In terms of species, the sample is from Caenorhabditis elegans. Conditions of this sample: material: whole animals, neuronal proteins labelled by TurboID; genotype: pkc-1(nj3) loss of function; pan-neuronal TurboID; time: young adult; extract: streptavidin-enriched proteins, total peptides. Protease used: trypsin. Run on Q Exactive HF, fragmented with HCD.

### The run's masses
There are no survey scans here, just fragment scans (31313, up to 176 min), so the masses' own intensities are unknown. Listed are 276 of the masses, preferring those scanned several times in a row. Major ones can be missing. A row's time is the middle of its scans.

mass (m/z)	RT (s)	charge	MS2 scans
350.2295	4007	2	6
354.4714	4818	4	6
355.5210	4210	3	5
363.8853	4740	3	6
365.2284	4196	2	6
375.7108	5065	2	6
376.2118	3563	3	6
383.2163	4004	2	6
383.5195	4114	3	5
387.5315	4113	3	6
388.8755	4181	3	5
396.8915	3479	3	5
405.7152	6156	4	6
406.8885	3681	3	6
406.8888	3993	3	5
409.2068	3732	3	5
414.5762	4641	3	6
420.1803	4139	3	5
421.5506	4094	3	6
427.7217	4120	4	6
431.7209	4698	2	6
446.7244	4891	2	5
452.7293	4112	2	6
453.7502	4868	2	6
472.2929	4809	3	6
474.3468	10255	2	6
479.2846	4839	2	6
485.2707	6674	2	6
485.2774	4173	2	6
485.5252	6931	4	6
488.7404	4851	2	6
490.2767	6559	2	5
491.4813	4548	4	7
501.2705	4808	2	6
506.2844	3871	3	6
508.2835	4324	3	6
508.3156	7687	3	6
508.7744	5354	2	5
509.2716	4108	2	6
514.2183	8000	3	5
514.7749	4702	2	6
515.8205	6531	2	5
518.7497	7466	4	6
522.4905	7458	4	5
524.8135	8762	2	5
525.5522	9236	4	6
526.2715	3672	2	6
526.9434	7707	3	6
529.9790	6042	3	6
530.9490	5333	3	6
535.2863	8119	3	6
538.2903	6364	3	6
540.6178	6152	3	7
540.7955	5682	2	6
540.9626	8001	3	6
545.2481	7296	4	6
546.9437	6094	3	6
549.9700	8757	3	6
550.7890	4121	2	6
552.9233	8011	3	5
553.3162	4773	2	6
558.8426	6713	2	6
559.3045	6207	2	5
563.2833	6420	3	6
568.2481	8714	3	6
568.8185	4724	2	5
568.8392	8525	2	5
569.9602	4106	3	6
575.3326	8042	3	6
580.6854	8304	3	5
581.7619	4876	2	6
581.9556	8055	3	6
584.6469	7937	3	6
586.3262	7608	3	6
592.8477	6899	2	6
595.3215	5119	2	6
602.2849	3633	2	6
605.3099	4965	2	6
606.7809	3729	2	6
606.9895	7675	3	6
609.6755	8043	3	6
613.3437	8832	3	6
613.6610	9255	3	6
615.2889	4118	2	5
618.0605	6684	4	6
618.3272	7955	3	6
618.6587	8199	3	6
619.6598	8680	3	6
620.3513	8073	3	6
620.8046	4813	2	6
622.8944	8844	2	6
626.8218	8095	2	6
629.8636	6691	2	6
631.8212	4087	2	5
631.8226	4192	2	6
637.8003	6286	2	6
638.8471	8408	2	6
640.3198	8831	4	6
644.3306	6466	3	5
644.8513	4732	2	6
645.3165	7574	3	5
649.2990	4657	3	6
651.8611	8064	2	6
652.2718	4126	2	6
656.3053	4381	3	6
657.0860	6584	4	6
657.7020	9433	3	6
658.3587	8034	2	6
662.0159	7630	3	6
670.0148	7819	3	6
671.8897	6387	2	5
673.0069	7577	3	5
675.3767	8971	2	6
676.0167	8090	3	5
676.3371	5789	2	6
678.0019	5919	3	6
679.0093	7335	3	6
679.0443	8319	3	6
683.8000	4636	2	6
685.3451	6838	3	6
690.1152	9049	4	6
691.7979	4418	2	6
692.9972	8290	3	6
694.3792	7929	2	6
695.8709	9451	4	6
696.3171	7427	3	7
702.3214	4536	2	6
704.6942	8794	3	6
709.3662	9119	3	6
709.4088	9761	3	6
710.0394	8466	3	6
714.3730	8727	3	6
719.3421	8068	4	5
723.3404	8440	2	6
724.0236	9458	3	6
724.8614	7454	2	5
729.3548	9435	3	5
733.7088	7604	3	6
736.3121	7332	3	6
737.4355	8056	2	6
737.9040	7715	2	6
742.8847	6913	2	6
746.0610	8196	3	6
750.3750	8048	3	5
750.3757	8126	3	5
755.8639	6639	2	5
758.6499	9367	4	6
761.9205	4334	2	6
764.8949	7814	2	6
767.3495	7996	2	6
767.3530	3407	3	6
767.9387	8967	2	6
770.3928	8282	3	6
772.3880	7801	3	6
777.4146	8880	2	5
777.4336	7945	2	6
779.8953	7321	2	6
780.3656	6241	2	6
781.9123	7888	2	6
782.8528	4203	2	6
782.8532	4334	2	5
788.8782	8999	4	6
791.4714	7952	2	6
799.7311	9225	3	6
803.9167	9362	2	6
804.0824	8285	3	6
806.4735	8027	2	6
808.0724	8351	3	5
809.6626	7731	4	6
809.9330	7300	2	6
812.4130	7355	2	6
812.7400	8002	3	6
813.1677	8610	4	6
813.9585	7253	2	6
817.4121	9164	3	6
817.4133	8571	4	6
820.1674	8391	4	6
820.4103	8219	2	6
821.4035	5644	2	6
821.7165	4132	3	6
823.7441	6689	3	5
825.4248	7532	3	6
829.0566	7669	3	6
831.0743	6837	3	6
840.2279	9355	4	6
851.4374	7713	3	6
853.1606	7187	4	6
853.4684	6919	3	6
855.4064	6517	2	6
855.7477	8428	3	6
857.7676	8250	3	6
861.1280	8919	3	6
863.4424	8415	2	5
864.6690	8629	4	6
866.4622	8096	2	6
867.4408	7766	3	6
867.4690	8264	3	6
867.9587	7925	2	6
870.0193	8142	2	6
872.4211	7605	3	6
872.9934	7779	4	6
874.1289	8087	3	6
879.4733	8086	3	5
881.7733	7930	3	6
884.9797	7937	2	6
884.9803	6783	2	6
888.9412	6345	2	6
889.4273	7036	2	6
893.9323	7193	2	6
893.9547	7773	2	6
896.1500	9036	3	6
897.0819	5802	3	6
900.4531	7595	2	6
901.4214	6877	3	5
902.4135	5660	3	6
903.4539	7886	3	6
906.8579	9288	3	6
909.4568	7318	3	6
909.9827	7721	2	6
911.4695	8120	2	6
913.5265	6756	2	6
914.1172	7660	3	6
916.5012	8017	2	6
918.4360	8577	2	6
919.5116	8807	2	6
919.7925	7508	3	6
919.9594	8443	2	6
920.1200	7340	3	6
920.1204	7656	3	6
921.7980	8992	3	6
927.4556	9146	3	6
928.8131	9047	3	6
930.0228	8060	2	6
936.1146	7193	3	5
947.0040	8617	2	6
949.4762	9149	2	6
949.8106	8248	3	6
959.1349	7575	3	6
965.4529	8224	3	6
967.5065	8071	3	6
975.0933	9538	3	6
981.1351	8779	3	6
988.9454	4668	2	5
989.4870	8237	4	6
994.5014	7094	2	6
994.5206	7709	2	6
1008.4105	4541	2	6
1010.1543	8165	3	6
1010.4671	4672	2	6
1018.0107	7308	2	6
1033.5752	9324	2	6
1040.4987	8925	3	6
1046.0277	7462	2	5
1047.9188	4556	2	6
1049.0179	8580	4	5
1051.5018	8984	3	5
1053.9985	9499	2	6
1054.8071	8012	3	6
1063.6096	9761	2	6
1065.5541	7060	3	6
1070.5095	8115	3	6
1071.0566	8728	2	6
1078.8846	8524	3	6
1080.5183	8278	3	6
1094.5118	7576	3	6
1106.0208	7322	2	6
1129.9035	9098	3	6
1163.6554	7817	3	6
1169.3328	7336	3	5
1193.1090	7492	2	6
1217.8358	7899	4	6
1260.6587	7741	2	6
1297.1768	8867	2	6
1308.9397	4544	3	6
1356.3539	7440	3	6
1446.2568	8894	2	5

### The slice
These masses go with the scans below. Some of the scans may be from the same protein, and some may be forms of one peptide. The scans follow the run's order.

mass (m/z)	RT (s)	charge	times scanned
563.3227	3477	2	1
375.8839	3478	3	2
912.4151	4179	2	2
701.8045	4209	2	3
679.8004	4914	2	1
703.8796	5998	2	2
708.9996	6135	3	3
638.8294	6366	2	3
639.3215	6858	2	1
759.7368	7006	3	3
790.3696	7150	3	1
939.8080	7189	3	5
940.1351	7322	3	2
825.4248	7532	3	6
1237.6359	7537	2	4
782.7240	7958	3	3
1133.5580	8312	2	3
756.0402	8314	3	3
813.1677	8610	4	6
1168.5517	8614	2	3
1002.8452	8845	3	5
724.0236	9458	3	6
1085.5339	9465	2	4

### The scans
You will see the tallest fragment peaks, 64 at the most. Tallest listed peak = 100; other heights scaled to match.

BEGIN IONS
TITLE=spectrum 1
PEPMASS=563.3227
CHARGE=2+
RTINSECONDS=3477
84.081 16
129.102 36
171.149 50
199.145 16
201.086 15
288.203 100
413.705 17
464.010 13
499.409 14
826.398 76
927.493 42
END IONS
Shortlist:
1) VVNGQKPDIR [60%]
Annotation: 288.203 = y2 | 927.493 = y8 | 199.145 = b2 | 171.149 = a2 | 84.081 = immonium K-NH3

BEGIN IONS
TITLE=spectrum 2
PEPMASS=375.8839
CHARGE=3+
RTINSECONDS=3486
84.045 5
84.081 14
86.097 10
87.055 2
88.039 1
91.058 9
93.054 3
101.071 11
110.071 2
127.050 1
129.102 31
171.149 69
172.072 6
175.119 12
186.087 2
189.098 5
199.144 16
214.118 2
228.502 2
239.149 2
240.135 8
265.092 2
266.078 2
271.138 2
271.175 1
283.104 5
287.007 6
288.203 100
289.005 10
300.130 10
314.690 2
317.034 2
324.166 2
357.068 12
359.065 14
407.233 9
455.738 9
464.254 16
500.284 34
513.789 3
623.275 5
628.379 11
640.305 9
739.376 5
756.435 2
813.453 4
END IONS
Shortlist:
1) VVNGQKPDIR [99%]
Annotation: 175.119 = y1 | 288.203 = y2 | 500.284 = y4 | 628.379 = y5 | 314.690 = y5 2+ | 756.435 = y6 | 813.453 = y7 | 407.233 = y7 2+ | 464.254 = y8 2+ | 513.789 = y9 2+ | 199.144 = b2 | 271.175 = y2-NH3 | 455.738 = y8-NH3 2+ | 171.149 = a2 | 172.072 = int NG | 186.087 = int GQ | 214.118 = int VN | 271.138 = int VNG | 300.130 = int NGQ | 84.045 = immonium Q-NH3 | 84.081 = immonium K-NH3 | 86.097 = immonium L/I | 87.055 = immonium N | 88.039 = immonium D | 101.071 = immonium Q

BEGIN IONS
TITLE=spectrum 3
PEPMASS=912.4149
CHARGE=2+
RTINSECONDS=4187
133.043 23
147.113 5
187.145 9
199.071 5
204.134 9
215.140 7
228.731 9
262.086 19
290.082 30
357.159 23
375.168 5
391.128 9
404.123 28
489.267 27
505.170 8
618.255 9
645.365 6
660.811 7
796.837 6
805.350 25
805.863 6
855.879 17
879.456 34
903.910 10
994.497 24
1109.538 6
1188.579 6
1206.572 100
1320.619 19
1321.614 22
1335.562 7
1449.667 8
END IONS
Shortlist:
1) ITC[Carbamidomethyl]ENPDDSFRPSTGK [99%]
Annotation: 147.113 = y1 | 204.134 = y2 | 489.267 = y5 | 645.365 = y6 | 879.456 = y8 | 994.497 = y9 | 1109.538 = y10 | 1206.572 = y11 | 1320.619 = y12 | 660.811 = y12 2+ | 1449.667 = y13 | 805.350 = y14 2+ | 855.879 = y15 2+ | 215.140 = b2 | 375.168 = b3 | 618.255 = b5 | 1335.562 = b11 | 1188.579 = y11-H2O | 796.837 = y14-NH3 2+ | 357.159 = b3-H2O | 187.145 = a2 | 903.910 = p-NH3 2+ | 262.086 = int TC[Carbamidomethyl] | 290.082 = int C[Carbamidomethyl]E | 391.128 = int TC[Carbamidomethyl]E | 404.123 = int C[Carbamidomethyl]EN | 505.170 = int TC[Carbamidomethyl]EN | 133.043 = immonium C(cam) | 1321.614 = y12 13C

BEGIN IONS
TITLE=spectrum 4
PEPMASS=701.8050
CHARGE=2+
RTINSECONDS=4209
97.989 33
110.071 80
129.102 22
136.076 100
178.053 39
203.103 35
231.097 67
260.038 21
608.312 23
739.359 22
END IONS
Shortlist:
1) TEAM[Oxidation]NTMC[Carbamidomethyl]STLK [80%]
2) TEAMNTM[Oxidation]C[Carbamidomethyl]STLK [10%]
Annotation, assuming the first: 608.312 = y5 | 739.359 = y6 | 231.097 = b2 | 129.102 = y1-H2O | 203.103 = a2

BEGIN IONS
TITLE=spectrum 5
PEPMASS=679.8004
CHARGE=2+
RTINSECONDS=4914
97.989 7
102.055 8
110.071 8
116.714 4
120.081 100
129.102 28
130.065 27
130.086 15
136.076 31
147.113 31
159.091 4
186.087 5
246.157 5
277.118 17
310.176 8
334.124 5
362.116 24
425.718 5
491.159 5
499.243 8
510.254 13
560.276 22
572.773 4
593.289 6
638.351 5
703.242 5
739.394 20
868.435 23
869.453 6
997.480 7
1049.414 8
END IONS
Shortlist:
1) C[Pyro-carbamidomethyl]AFEETKEAYK [75%]
Annotation: 147.113 = y1 | 310.176 = y2 | 510.254 = y4 | 638.351 = y5 | 739.394 = y6 | 868.435 = y7 | 997.480 = y8 | 499.243 = y8 2+ | 572.773 = y9 2+ | 362.116 = b3 | 491.159 = b4 | 1049.414 = b9 | 129.102 = y1-H2O | 130.086 = y1-NH3 | 425.718 = y7-H2O 2+ | 703.242 = b6-H2O | 334.124 = a3 | 277.118 = int FE | 102.055 = immonium E | 120.081 = immonium F | 136.076 = immonium Y

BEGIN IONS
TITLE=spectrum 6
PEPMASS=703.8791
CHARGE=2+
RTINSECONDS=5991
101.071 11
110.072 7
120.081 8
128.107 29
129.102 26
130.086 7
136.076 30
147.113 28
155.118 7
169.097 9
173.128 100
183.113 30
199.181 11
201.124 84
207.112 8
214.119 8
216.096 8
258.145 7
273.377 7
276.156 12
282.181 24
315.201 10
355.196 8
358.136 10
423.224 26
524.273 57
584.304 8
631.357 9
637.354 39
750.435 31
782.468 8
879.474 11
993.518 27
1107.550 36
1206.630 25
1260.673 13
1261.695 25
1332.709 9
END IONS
Shortlist:
1) VTVNNEIITFEK [99%]
Annotation: 147.113 = y1 | 276.156 = y2 | 423.224 = y3 | 524.273 = y4 | 637.354 = y5 | 750.435 = y6 | 879.474 = y7 | 993.518 = y8 | 1107.550 = y9 | 1206.630 = y10 | 201.124 = b2 | 129.102 = y1-H2O | 130.086 = y1-NH3 | 258.145 = y2-H2O | 183.113 = b2-H2O | 282.181 = b3-H2O | 173.128 = a2 | 214.119 = int VN | 358.136 = int NNE | 120.081 = immonium F

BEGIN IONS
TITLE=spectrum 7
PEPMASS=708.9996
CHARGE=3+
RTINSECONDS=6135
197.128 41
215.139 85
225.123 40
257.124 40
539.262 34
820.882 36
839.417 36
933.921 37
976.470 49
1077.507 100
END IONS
Shortlist:
1) ELQNGEFMVTHC[Carbamidomethyl]EIVYR [90%]
Annotation: 839.417 = y6 | 976.470 = y7 | 1077.507 = y8 | 539.262 = y8 2+ | 820.882 = y13 2+ | 225.123 = b2-H2O | 215.139 = a2

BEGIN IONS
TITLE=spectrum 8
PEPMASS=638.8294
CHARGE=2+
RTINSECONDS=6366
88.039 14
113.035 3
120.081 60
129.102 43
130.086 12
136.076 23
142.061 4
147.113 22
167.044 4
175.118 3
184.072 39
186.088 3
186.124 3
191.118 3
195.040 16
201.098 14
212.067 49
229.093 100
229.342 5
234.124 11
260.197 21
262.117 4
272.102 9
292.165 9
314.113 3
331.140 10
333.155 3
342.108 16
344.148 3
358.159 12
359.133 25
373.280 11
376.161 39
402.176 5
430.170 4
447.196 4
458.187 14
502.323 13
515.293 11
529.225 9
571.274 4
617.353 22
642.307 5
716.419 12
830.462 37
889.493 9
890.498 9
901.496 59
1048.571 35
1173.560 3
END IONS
Shortlist:
1) NNFANVDEILK [99%]
Annotation: 147.113 = y1 | 260.197 = y2 | 373.280 = y3 | 502.323 = y4 | 617.353 = y5 | 716.419 = y6 | 830.462 = y7 | 901.496 = y8 | 1048.571 = y9 | 229.093 = b2 | 376.161 = b3 | 447.196 = b4 | 129.102 = y1-H2O | 130.086 = y1-NH3 | 212.067 = b2-NH3 | 359.133 = b3-NH3 | 430.170 = b4-NH3 | 201.098 = a2 | 186.088 = int AN | 234.124 = int NF-CO | 262.117 = int NF | 333.155 = int NFA | 344.148 = int VDE | 358.159 = int DEI | 458.187 = int NVDE | 88.039 = immonium D | 120.081 = immonium F

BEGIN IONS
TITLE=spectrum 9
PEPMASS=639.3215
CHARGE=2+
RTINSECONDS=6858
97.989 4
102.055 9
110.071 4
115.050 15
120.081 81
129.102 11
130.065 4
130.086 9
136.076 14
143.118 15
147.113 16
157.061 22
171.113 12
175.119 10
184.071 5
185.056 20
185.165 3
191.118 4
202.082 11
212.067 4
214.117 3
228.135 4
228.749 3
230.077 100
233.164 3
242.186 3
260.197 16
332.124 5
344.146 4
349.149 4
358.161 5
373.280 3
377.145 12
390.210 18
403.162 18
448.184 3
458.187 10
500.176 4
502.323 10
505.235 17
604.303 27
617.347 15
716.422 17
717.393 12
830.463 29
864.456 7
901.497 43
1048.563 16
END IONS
Against scan 8, the neutral mass is about 0.98 Da heavier. Shared peaks include that scan's y2, y3, y4, y5, y6, y7, y8 and y9. Shifted by that mass: that scan's b2 to 230.077, b3 to 377.145, b4 to 448.184.
Shortlist:
1) N[Deamidated]NFANVDEILK [60%]
2) NN[Deamidated]FANVDEILK [35%]
Annotation, assuming the first: 147.113 = y1 | 260.197 = y2 | 373.280 = y3 | 502.323 = y4 | 617.347 = y5 | 716.422 = y6 | 830.463 = y7 | 901.497 = y8 | 1048.563 = y9 | 230.077 = b2 | 377.145 = b3 | 448.184 = b4 | 129.102 = y1-H2O | 130.086 = y1-NH3 | 242.186 = y2-H2O | 212.067 = b2-H2O | 202.082 = a2 | 349.149 = a3 | 214.117 = int NV | 344.146 = int VDE | 358.161 = int DEI | 458.187 = int NVDE | 102.055 = immonium E | 120.081 = immonium F

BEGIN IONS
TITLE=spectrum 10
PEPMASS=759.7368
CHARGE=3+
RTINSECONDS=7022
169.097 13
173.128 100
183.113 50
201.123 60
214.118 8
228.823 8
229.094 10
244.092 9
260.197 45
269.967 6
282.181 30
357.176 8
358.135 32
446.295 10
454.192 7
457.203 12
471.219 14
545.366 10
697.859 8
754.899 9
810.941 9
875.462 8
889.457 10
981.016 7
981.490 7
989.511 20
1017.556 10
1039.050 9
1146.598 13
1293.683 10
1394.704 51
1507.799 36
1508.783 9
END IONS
Compared with scan 6, this peptide measures about 870.44 Da heavier. Shared peaks include scan 6's b2. Moved by the same mass: scan 6's y1 to 1017.556 (y9 here), y2 to 1146.598 (y10 here), y3 to 1293.683 (y11 here), y4 to 1394.704 (y12 here), y5 to 1507.799 (y13 here).
Shortlist:
1) VTVNNEIITFEKDNDVSVLK [99%]
Annotation: 260.197 = y2 | 446.295 = y4 | 545.366 = y5 | 889.457 = y8 | 1017.556 = y9 | 1146.598 = y10 | 1293.683 = y11 | 1394.704 = y12 | 697.859 = y12 2+ | 1507.799 = y13 | 810.941 = y14 2+ | 875.462 = y15 2+ | 989.511 = y17 2+ | 1039.050 = y18 2+ | 201.123 = b2 | 183.113 = b2-H2O | 282.181 = b3-H2O | 173.128 = a2 | 214.118 = int VN | 229.094 = int NN | 244.092 = int NE | 357.176 = int NEI | 358.135 = int NNE | 457.203 = int VNNE | 471.219 = int NNEI

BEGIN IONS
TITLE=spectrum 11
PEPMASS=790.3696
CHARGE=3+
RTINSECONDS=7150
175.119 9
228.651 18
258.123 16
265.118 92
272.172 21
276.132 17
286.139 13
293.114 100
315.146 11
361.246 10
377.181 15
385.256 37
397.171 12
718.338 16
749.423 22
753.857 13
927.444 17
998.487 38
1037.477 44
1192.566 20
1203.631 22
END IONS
Shortlist:
1) YEVDAVWAGWGHASENPDLPR [90%]
Annotation: 175.119 = y1 | 272.172 = y2 | 385.256 = y3 | 927.444 = y8 | 998.487 = y9 | 1192.566 = y11 | 718.338 = y13 2+ | 753.857 = y14 2+ | 293.114 = b2 | 265.118 = a2 | 258.123 = int WA | 286.139 = int VDA | 315.146 = int WAG

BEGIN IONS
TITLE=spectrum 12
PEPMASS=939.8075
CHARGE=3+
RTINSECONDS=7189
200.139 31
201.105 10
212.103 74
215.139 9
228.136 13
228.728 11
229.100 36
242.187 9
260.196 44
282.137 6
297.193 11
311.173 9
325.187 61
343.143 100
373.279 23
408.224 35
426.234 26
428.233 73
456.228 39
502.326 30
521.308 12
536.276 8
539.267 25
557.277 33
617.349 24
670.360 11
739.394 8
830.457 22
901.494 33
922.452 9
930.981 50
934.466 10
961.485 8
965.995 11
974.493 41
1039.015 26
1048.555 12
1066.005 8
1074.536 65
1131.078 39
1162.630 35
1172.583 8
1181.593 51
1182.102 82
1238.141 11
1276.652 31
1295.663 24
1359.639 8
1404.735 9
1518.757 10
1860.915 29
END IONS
Compared with scan 8, this peptide measures about 1540.76 Da heavier. Recurring here: that scan's y2, y3, y4, y5, y7, y8 and y9.
Shortlist:
1) MPNITLAESPSGTNKNNFANVDEILK [99%]
Annotation: 260.196 = y2 | 373.279 = y3 | 502.326 = y4 | 617.349 = y5 | 830.457 = y7 | 901.494 = y8 | 1048.555 = y9 | 1162.630 = y10 | 1276.652 = y11 | 1404.735 = y12 | 1860.915 = y17 | 930.981 = y17 2+ | 974.493 = y18 2+ | 1039.015 = y19 2+ | 1074.536 = y20 2+ | 1131.078 = y21 2+ | 1181.593 = y22 2+ | 1238.141 = y23 2+ | 229.100 = b2 | 343.143 = b3 | 456.228 = b4 | 557.277 = b5 | 670.360 = b6 | 242.187 = y2-H2O | 922.452 = y17-NH3 2+ | 965.995 = y18-NH3 2+ | 1066.005 = y20-NH3 2+ | 1172.583 = y22-H2O 2+ | 539.267 = b5-H2O | 201.105 = a2 | 428.233 = a4 | 200.139 = int NI-CO | 212.103 = int PN | 215.139 = int IT | 228.136 = int NI | 325.187 = int PNI | 426.234 = int PNIT | 1182.102 = y22 2+ 13C

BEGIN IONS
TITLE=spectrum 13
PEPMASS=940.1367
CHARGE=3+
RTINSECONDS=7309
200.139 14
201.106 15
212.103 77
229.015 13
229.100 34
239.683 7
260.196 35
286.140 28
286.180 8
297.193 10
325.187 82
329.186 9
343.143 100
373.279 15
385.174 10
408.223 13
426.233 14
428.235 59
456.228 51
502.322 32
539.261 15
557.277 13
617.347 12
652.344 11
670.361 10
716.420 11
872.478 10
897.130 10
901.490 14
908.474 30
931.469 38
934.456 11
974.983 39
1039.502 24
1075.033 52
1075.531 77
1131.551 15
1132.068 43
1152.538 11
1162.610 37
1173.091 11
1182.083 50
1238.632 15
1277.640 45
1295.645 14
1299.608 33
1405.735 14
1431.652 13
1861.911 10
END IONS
Compared with scan 12, this peptide measures about 0.99 Da heavier. The peaks in common include scan 12's b5, b6, y2, y3, y4, y5, y8 and y10. Shifted by that mass, divided by the ion's charge: scan 12's y11 to 1277.640, y12 to 1405.735, y17 to 1861.911, y17 2+ to 931.469, y18 2+ to 974.983.
Shortlist:
1) MPNITLAESPSGTNKN[Deamidated]NFANVDEILK [95%]
Annotation: 260.196 = y2 | 373.279 = y3 | 502.322 = y4 | 617.347 = y5 | 716.420 = y6 | 901.490 = y8 | 1162.610 = y10 | 1277.640 = y11 | 1405.735 = y12 | 1861.911 = y17 | 931.469 = y17 2+ | 974.983 = y18 2+ | 1039.502 = y19 2+ | 1075.033 = y20 2+ | 1131.551 = y21 2+ | 1182.083 = y22 2+ | 1238.632 = y23 2+ | 1295.645 = y24 2+ | 229.100 = b2 | 343.143 = b3 | 456.228 = b4 | 557.277 = b5 | 670.361 = b6 | 1299.608 = b13 | 1173.091 = y22-H2O 2+ | 539.261 = b5-H2O | 652.344 = b6-H2O | 201.106 = a2 | 428.235 = a4 | 934.456 = p-NH3 3+ | 212.103 = int PN | 325.187 = int PNI | 385.174 = int AESP | 426.233 = int PNIT | 1075.531 = y20 2+ 13C

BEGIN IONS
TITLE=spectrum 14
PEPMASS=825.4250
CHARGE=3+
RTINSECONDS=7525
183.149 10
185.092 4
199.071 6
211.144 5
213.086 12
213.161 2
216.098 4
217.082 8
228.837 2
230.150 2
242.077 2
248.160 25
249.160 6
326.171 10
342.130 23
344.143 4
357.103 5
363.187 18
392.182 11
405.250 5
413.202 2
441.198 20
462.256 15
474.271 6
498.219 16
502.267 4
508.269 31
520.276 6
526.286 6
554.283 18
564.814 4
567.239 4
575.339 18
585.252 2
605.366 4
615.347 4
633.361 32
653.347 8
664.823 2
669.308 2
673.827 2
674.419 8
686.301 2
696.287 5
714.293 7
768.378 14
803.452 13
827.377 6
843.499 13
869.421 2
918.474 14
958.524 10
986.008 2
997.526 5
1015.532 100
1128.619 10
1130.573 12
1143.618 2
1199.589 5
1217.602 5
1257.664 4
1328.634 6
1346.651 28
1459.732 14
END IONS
Shortlist:
1) KLYDLPIDGDSELPDEVLVDTK [99%]
Annotation: 248.160 = y2 | 363.187 = y3 | 462.256 = y4 | 575.339 = y5 | 803.452 = y7 | 918.474 = y8 | 1128.619 = y10 | 564.814 = y10 2+ | 1257.664 = y11 | 405.250 = b3 | 520.276 = b4 | 633.361 = b5 | 843.499 = b7 | 958.524 = b8 | 1130.573 = b10 | 1217.602 = b11 | 1346.651 = b12 | 673.827 = b12 2+ | 1459.732 = b13 | 230.150 = y2-H2O | 502.267 = b4-H2O | 615.347 = b5-H2O | 997.526 = b9-H2O | 1199.589 = b11-H2O | 1328.634 = b12-H2O | 664.823 = b12-H2O 2+ | 605.366 = a5 | 183.149 = int LP-CO | 185.092 = int PD-CO | 199.071 = int SE-H2O | 211.144 = int LP | 213.086 = int PD | 213.161 = int VL | 217.082 = int SE | 326.171 = int DLP | 342.130 = int PDE | 344.143 = int DEV | 392.182 = int LYD | 441.198 = int PDEV | 498.219 = int PIDGD | 554.283 = int PDEVL | 585.252 = int PIDGDS | 653.347 = int PDEVLV

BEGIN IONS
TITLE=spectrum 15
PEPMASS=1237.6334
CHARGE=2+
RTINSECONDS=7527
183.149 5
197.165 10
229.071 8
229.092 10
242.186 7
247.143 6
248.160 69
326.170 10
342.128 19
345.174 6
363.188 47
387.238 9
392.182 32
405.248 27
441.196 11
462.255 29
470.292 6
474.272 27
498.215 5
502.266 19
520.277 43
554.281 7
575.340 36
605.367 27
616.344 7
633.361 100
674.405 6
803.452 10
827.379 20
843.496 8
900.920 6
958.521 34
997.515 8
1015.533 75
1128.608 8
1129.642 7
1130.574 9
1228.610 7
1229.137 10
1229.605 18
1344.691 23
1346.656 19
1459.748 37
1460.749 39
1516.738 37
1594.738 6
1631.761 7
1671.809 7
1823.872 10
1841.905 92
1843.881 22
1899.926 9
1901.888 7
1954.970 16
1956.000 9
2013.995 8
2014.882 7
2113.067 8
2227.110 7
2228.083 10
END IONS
Same neutral mass as scan 14, in a different charge state and at about the same time. The peaks in common include that scan's b12, b13, y2, y3, y4, y5, y7 and y10.
Shortlist:
1) KLYDLPIDGDSELPDEVLVDTK [99%]
Annotation: 248.160 = y2 | 363.188 = y3 | 462.255 = y4 | 575.340 = y5 | 674.405 = y6 | 803.452 = y7 | 1128.608 = y10 | 1344.691 = y12 | 1516.738 = y14 | 1631.761 = y15 | 1841.905 = y17 | 1954.970 = y18 | 242.186 = b2 | 405.248 = b3 | 520.277 = b4 | 633.361 = b5 | 843.496 = b7 | 958.521 = b8 | 1015.533 = b9 | 1130.574 = b10 | 1346.656 = b12 | 1459.748 = b13 | 1671.809 = b15 | 900.920 = b16 2+ | 1899.926 = b17 | 2227.110 = b20 | 345.174 = y3-H2O | 997.515 = y9-H2O | 1823.872 = y17-H2O | 387.238 = b3-H2O | 502.266 = b4-H2O | 605.367 = a5 | 1228.610 = p-H2O 2+ | 326.170 = int DLP | 342.128 = int PDE | 392.182 = int LYD | 441.196 = int PDEV | 554.281 = int PDEVL | 1460.749 = b13 13C

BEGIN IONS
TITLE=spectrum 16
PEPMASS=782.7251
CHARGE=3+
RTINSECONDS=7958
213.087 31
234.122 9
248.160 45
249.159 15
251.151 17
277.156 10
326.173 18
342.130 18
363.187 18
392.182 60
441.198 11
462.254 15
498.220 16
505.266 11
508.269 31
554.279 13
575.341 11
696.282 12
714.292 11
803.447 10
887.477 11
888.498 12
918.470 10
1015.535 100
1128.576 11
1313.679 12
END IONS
Against scan 15, this peptide measures about 128.10 Da lighter. The peaks in common include scan 15's y2, y3, y4, y5 and y7. Shifted by that mass: scan 15's b3 to 277.156 (b2 here), b4 to 392.182 (b3 here), b5 to 505.266 (b4 here).
Shortlist:
1) LYDLPIDGDSELPDEVLVDTK [99%]
Annotation: 248.160 = y2 | 363.187 = y3 | 462.254 = y4 | 575.341 = y5 | 803.447 = y7 | 918.470 = y8 | 1015.535 = y9 | 508.269 = y9 2+ | 277.156 = b2 | 392.182 = b3 | 505.266 = b4 | 249.159 = a2 | 213.087 = int PD | 326.173 = int DLP | 342.130 = int PDE | 441.198 = int PDEV | 498.220 = int PIDGD | 554.279 = int PDEVL

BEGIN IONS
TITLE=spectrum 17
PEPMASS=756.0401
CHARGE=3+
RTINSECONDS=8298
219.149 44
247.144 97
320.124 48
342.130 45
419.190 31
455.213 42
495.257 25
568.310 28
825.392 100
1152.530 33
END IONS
Shortlist:
1) GDFVVVPEDLLEQAC[Carbamidomethyl]VANYK [60%]
Annotation: 495.257 = y4 | 825.392 = y7 | 320.124 = b3 | 419.190 = b4 | 219.149 = int FV-CO | 247.144 = int FV | 342.130 = int PED | 455.213 = int PEDL

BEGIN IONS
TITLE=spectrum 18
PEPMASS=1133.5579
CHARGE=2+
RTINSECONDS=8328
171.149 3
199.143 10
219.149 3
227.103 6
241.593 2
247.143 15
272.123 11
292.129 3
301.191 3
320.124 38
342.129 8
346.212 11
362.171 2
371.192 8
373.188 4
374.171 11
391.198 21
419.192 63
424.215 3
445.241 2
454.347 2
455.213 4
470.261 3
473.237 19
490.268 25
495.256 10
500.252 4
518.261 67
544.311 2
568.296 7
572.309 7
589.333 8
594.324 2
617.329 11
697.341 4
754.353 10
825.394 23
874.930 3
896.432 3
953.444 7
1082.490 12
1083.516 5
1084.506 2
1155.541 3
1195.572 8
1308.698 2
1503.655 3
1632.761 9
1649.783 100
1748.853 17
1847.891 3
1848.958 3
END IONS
Shortlist:
1) GDFVVVPEDLLEQAC[Carbamidomethyl]VANYK [99%]
Annotation: 424.215 = y3 | 495.256 = y4 | 594.324 = y5 | 754.353 = y6 | 825.394 = y7 | 953.444 = y8 | 1082.490 = y9 | 1195.572 = y10 | 1649.783 = y14 | 1748.853 = y15 | 874.930 = y15 2+ | 320.124 = b3 | 419.192 = b4 | 518.261 = b5 | 617.329 = b6 | 1632.761 = y14-NH3 | 500.252 = b5-H2O | 292.129 = a3 | 391.198 = a4 | 490.268 = a5 | 589.333 = a6 | 171.149 = int VV-CO | 199.143 = int VV | 219.149 = int FV-CO | 227.103 = int PE | 247.143 = int FV | 342.129 = int PED | 346.212 = int FVV | 362.171 = int DFV | 371.192 = int LEQ | 455.213 = int PEDL | 568.296 = int PEDLL | 697.341 = int PEDLLE

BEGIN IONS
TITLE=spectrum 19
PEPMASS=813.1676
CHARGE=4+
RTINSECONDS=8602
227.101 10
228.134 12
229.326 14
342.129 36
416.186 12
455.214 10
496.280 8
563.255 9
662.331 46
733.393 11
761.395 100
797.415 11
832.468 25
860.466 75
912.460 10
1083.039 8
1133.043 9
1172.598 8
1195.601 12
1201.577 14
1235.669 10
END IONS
Shortlist:
1) SRGDFVVVPEDLLEQAC[Carbamidomethyl]VANYKEGLEALK [90%]
Annotation: 1235.669 = y11 | 1195.601 = y21 2+ | 797.415 = y21 3+ | 416.186 = b4 | 563.255 = b5 | 662.331 = b6 | 761.395 = b7 | 860.466 = b8 | 1201.577 = b11 | 832.468 = a8 | 227.101 = int PE | 342.129 = int PED | 455.214 = int PEDL

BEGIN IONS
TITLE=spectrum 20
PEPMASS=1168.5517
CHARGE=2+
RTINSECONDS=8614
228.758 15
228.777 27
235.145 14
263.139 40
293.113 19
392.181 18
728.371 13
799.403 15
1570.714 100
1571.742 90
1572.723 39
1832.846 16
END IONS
Shortlist:
1) VYEINFPSSQDAWAYFSVGR [90%]
Annotation: 728.371 = y6 | 799.403 = y7 | 1570.714 = y14 | 263.139 = b2 | 392.181 = b3 | 235.145 = a2 | 293.113 = int YE

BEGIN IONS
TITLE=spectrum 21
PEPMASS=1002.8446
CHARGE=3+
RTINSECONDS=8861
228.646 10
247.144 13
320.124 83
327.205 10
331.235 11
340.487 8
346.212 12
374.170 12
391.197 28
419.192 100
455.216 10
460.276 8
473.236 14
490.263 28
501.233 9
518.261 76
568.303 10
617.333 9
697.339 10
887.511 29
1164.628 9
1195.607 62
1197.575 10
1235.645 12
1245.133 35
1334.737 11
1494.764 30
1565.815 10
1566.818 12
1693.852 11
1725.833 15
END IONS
Compared with scan 19, the neutral mass is about 243.13 Da lighter. Shared peaks include that scan's y11 and y21 2+. Shifted by that mass: that scan's b5 to 320.124 (b3 here), b6 to 419.192 (b4 here), b7 to 518.261 (b5 here), b8 to 617.333 (b6 here).
Shortlist:
1) GDFVVVPEDLLEQAC[Carbamidomethyl]VANYKEGLEALK [99%]
Annotation: 331.235 = y3 | 460.276 = y4 | 887.511 = y8 | 1164.628 = y10 | 1235.645 = y11 | 1334.737 = y12 | 1494.764 = y13 | 1565.815 = y14 | 1693.852 = y15 | 1195.607 = y21 2+ | 1245.133 = y22 2+ | 320.124 = b3 | 419.192 = b4 | 518.261 = b5 | 617.333 = b6 | 391.197 = a4 | 490.263 = a5 | 247.144 = int FV | 346.212 = int FVV | 455.216 = int PEDL | 697.339 = int PEDLLE | 1566.818 = y14 13C

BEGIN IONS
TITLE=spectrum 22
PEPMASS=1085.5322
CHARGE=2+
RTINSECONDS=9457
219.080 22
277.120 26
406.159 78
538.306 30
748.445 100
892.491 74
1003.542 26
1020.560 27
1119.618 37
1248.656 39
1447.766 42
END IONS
Shortlist:
1) SMFEEVAQEVQGSPIFLMK [90%]
Annotation: 538.306 = y4 | 748.445 = y6 | 892.491 = y8 | 1020.560 = y9 | 1119.618 = y10 | 1248.656 = y11 | 1447.766 = y13 | 219.080 = b2 | 1003.542 = y9-NH3 | 277.120 = int FE | 406.159 = int FEE

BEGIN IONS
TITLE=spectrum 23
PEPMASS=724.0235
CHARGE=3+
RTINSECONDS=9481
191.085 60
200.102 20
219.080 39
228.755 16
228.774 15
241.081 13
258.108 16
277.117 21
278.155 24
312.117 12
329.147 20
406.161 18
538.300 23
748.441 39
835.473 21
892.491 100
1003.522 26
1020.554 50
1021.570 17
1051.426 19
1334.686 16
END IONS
The same neutral mass as scan 22, at another charge and at about the same time. The peaks in common include that scan's b2, y4, y6, y8 and y9.
Shortlist:
1) SMFEEVAQEVQGSPIFLMK [90%]
Annotation: 278.155 = y2 | 538.300 = y4 | 748.441 = y6 | 835.473 = y7 | 892.491 = y8 | 1020.554 = y9 | 219.080 = b2 | 1051.426 = b9 | 1003.522 = y9-NH3 | 191.085 = a2 | 200.102 = int AQ | 258.108 = int QE | 277.117 = int FE | 329.147 = int AQE | 406.161 = int FEE

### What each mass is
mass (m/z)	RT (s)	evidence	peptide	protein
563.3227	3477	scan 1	VVNGQKPDIR (uncertain)	pod-2, if the peptide is right
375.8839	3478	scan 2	VVNGQKPDIR	pod-2
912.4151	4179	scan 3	ITC[Carbamidomethyl]ENPDDSFRPSTGK	pod-2
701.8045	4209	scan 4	TEAM[Oxidation]NTMC[Carbamidomethyl]STLK (site uncertain)	pod-2
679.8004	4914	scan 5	C[Pyro-carbamidomethyl]AFEETKEAYK (uncertain)	pod-2, if the peptide is right
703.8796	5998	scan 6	VTVNNEIITFEK	pod-2
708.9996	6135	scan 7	ELQNGEFMVTHC[Carbamidomethyl]EIVYR	pod-2
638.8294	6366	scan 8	NNFANVDEILK	pod-2
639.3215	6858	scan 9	N[Deamidated]NFANVDEILK (site uncertain)	pod-2
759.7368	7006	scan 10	VTVNNEIITFEKDNDVSVLK	pod-2
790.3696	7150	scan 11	YEVDAVWAGWGHASENPDLPR	pod-2
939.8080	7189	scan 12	MPNITLAESPSGTNKNNFANVDEILK	pod-2
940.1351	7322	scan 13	MPNITLAESPSGTNKN[Deamidated]NFANVDEILK	pod-2
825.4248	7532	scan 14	KLYDLPIDGDSELPDEVLVDTK	pod-2
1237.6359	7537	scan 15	KLYDLPIDGDSELPDEVLVDTK	pod-2
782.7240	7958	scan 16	LYDLPIDGDSELPDEVLVDTK	pod-2
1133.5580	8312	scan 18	GDFVVVPEDLLEQAC[Carbamidomethyl]VANYK	pod-2
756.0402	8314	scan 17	GDFVVVPEDLLEQAC[Carbamidomethyl]VANYK (uncertain)	pod-2, if the peptide is right
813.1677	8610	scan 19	SRGDFVVVPEDLLEQAC[Carbamidomethyl]VANYKEGLEALK	pod-2
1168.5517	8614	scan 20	VYEINFPSSQDAWAYFSVGR	pod-2
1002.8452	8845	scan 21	GDFVVVPEDLLEQAC[Carbamidomethyl]VANYKEGLEALK	pod-2
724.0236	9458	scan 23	SMFEEVAQEVQGSPIFLMK	pod-2
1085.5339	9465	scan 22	SMFEEVAQEVQGSPIFLMK	pod-2

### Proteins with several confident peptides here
- Scans 2, 3, 4, 6, 7, 8, 9, 10, 11, 12, 13, 14, 15, 16, 18, 19, 20, 21, 22 and 23: 16 peptides of Acetyl-CoA carboxylase (pod-2, H2L0M0). These scans cover residues 113-122, 212-237, 242-262, 315-343, 375-393, 526-547, 555-590, 613-624, 754-770 and 782-801 of its 2165 residues. Scans 1, 5 and 17 may belong here too.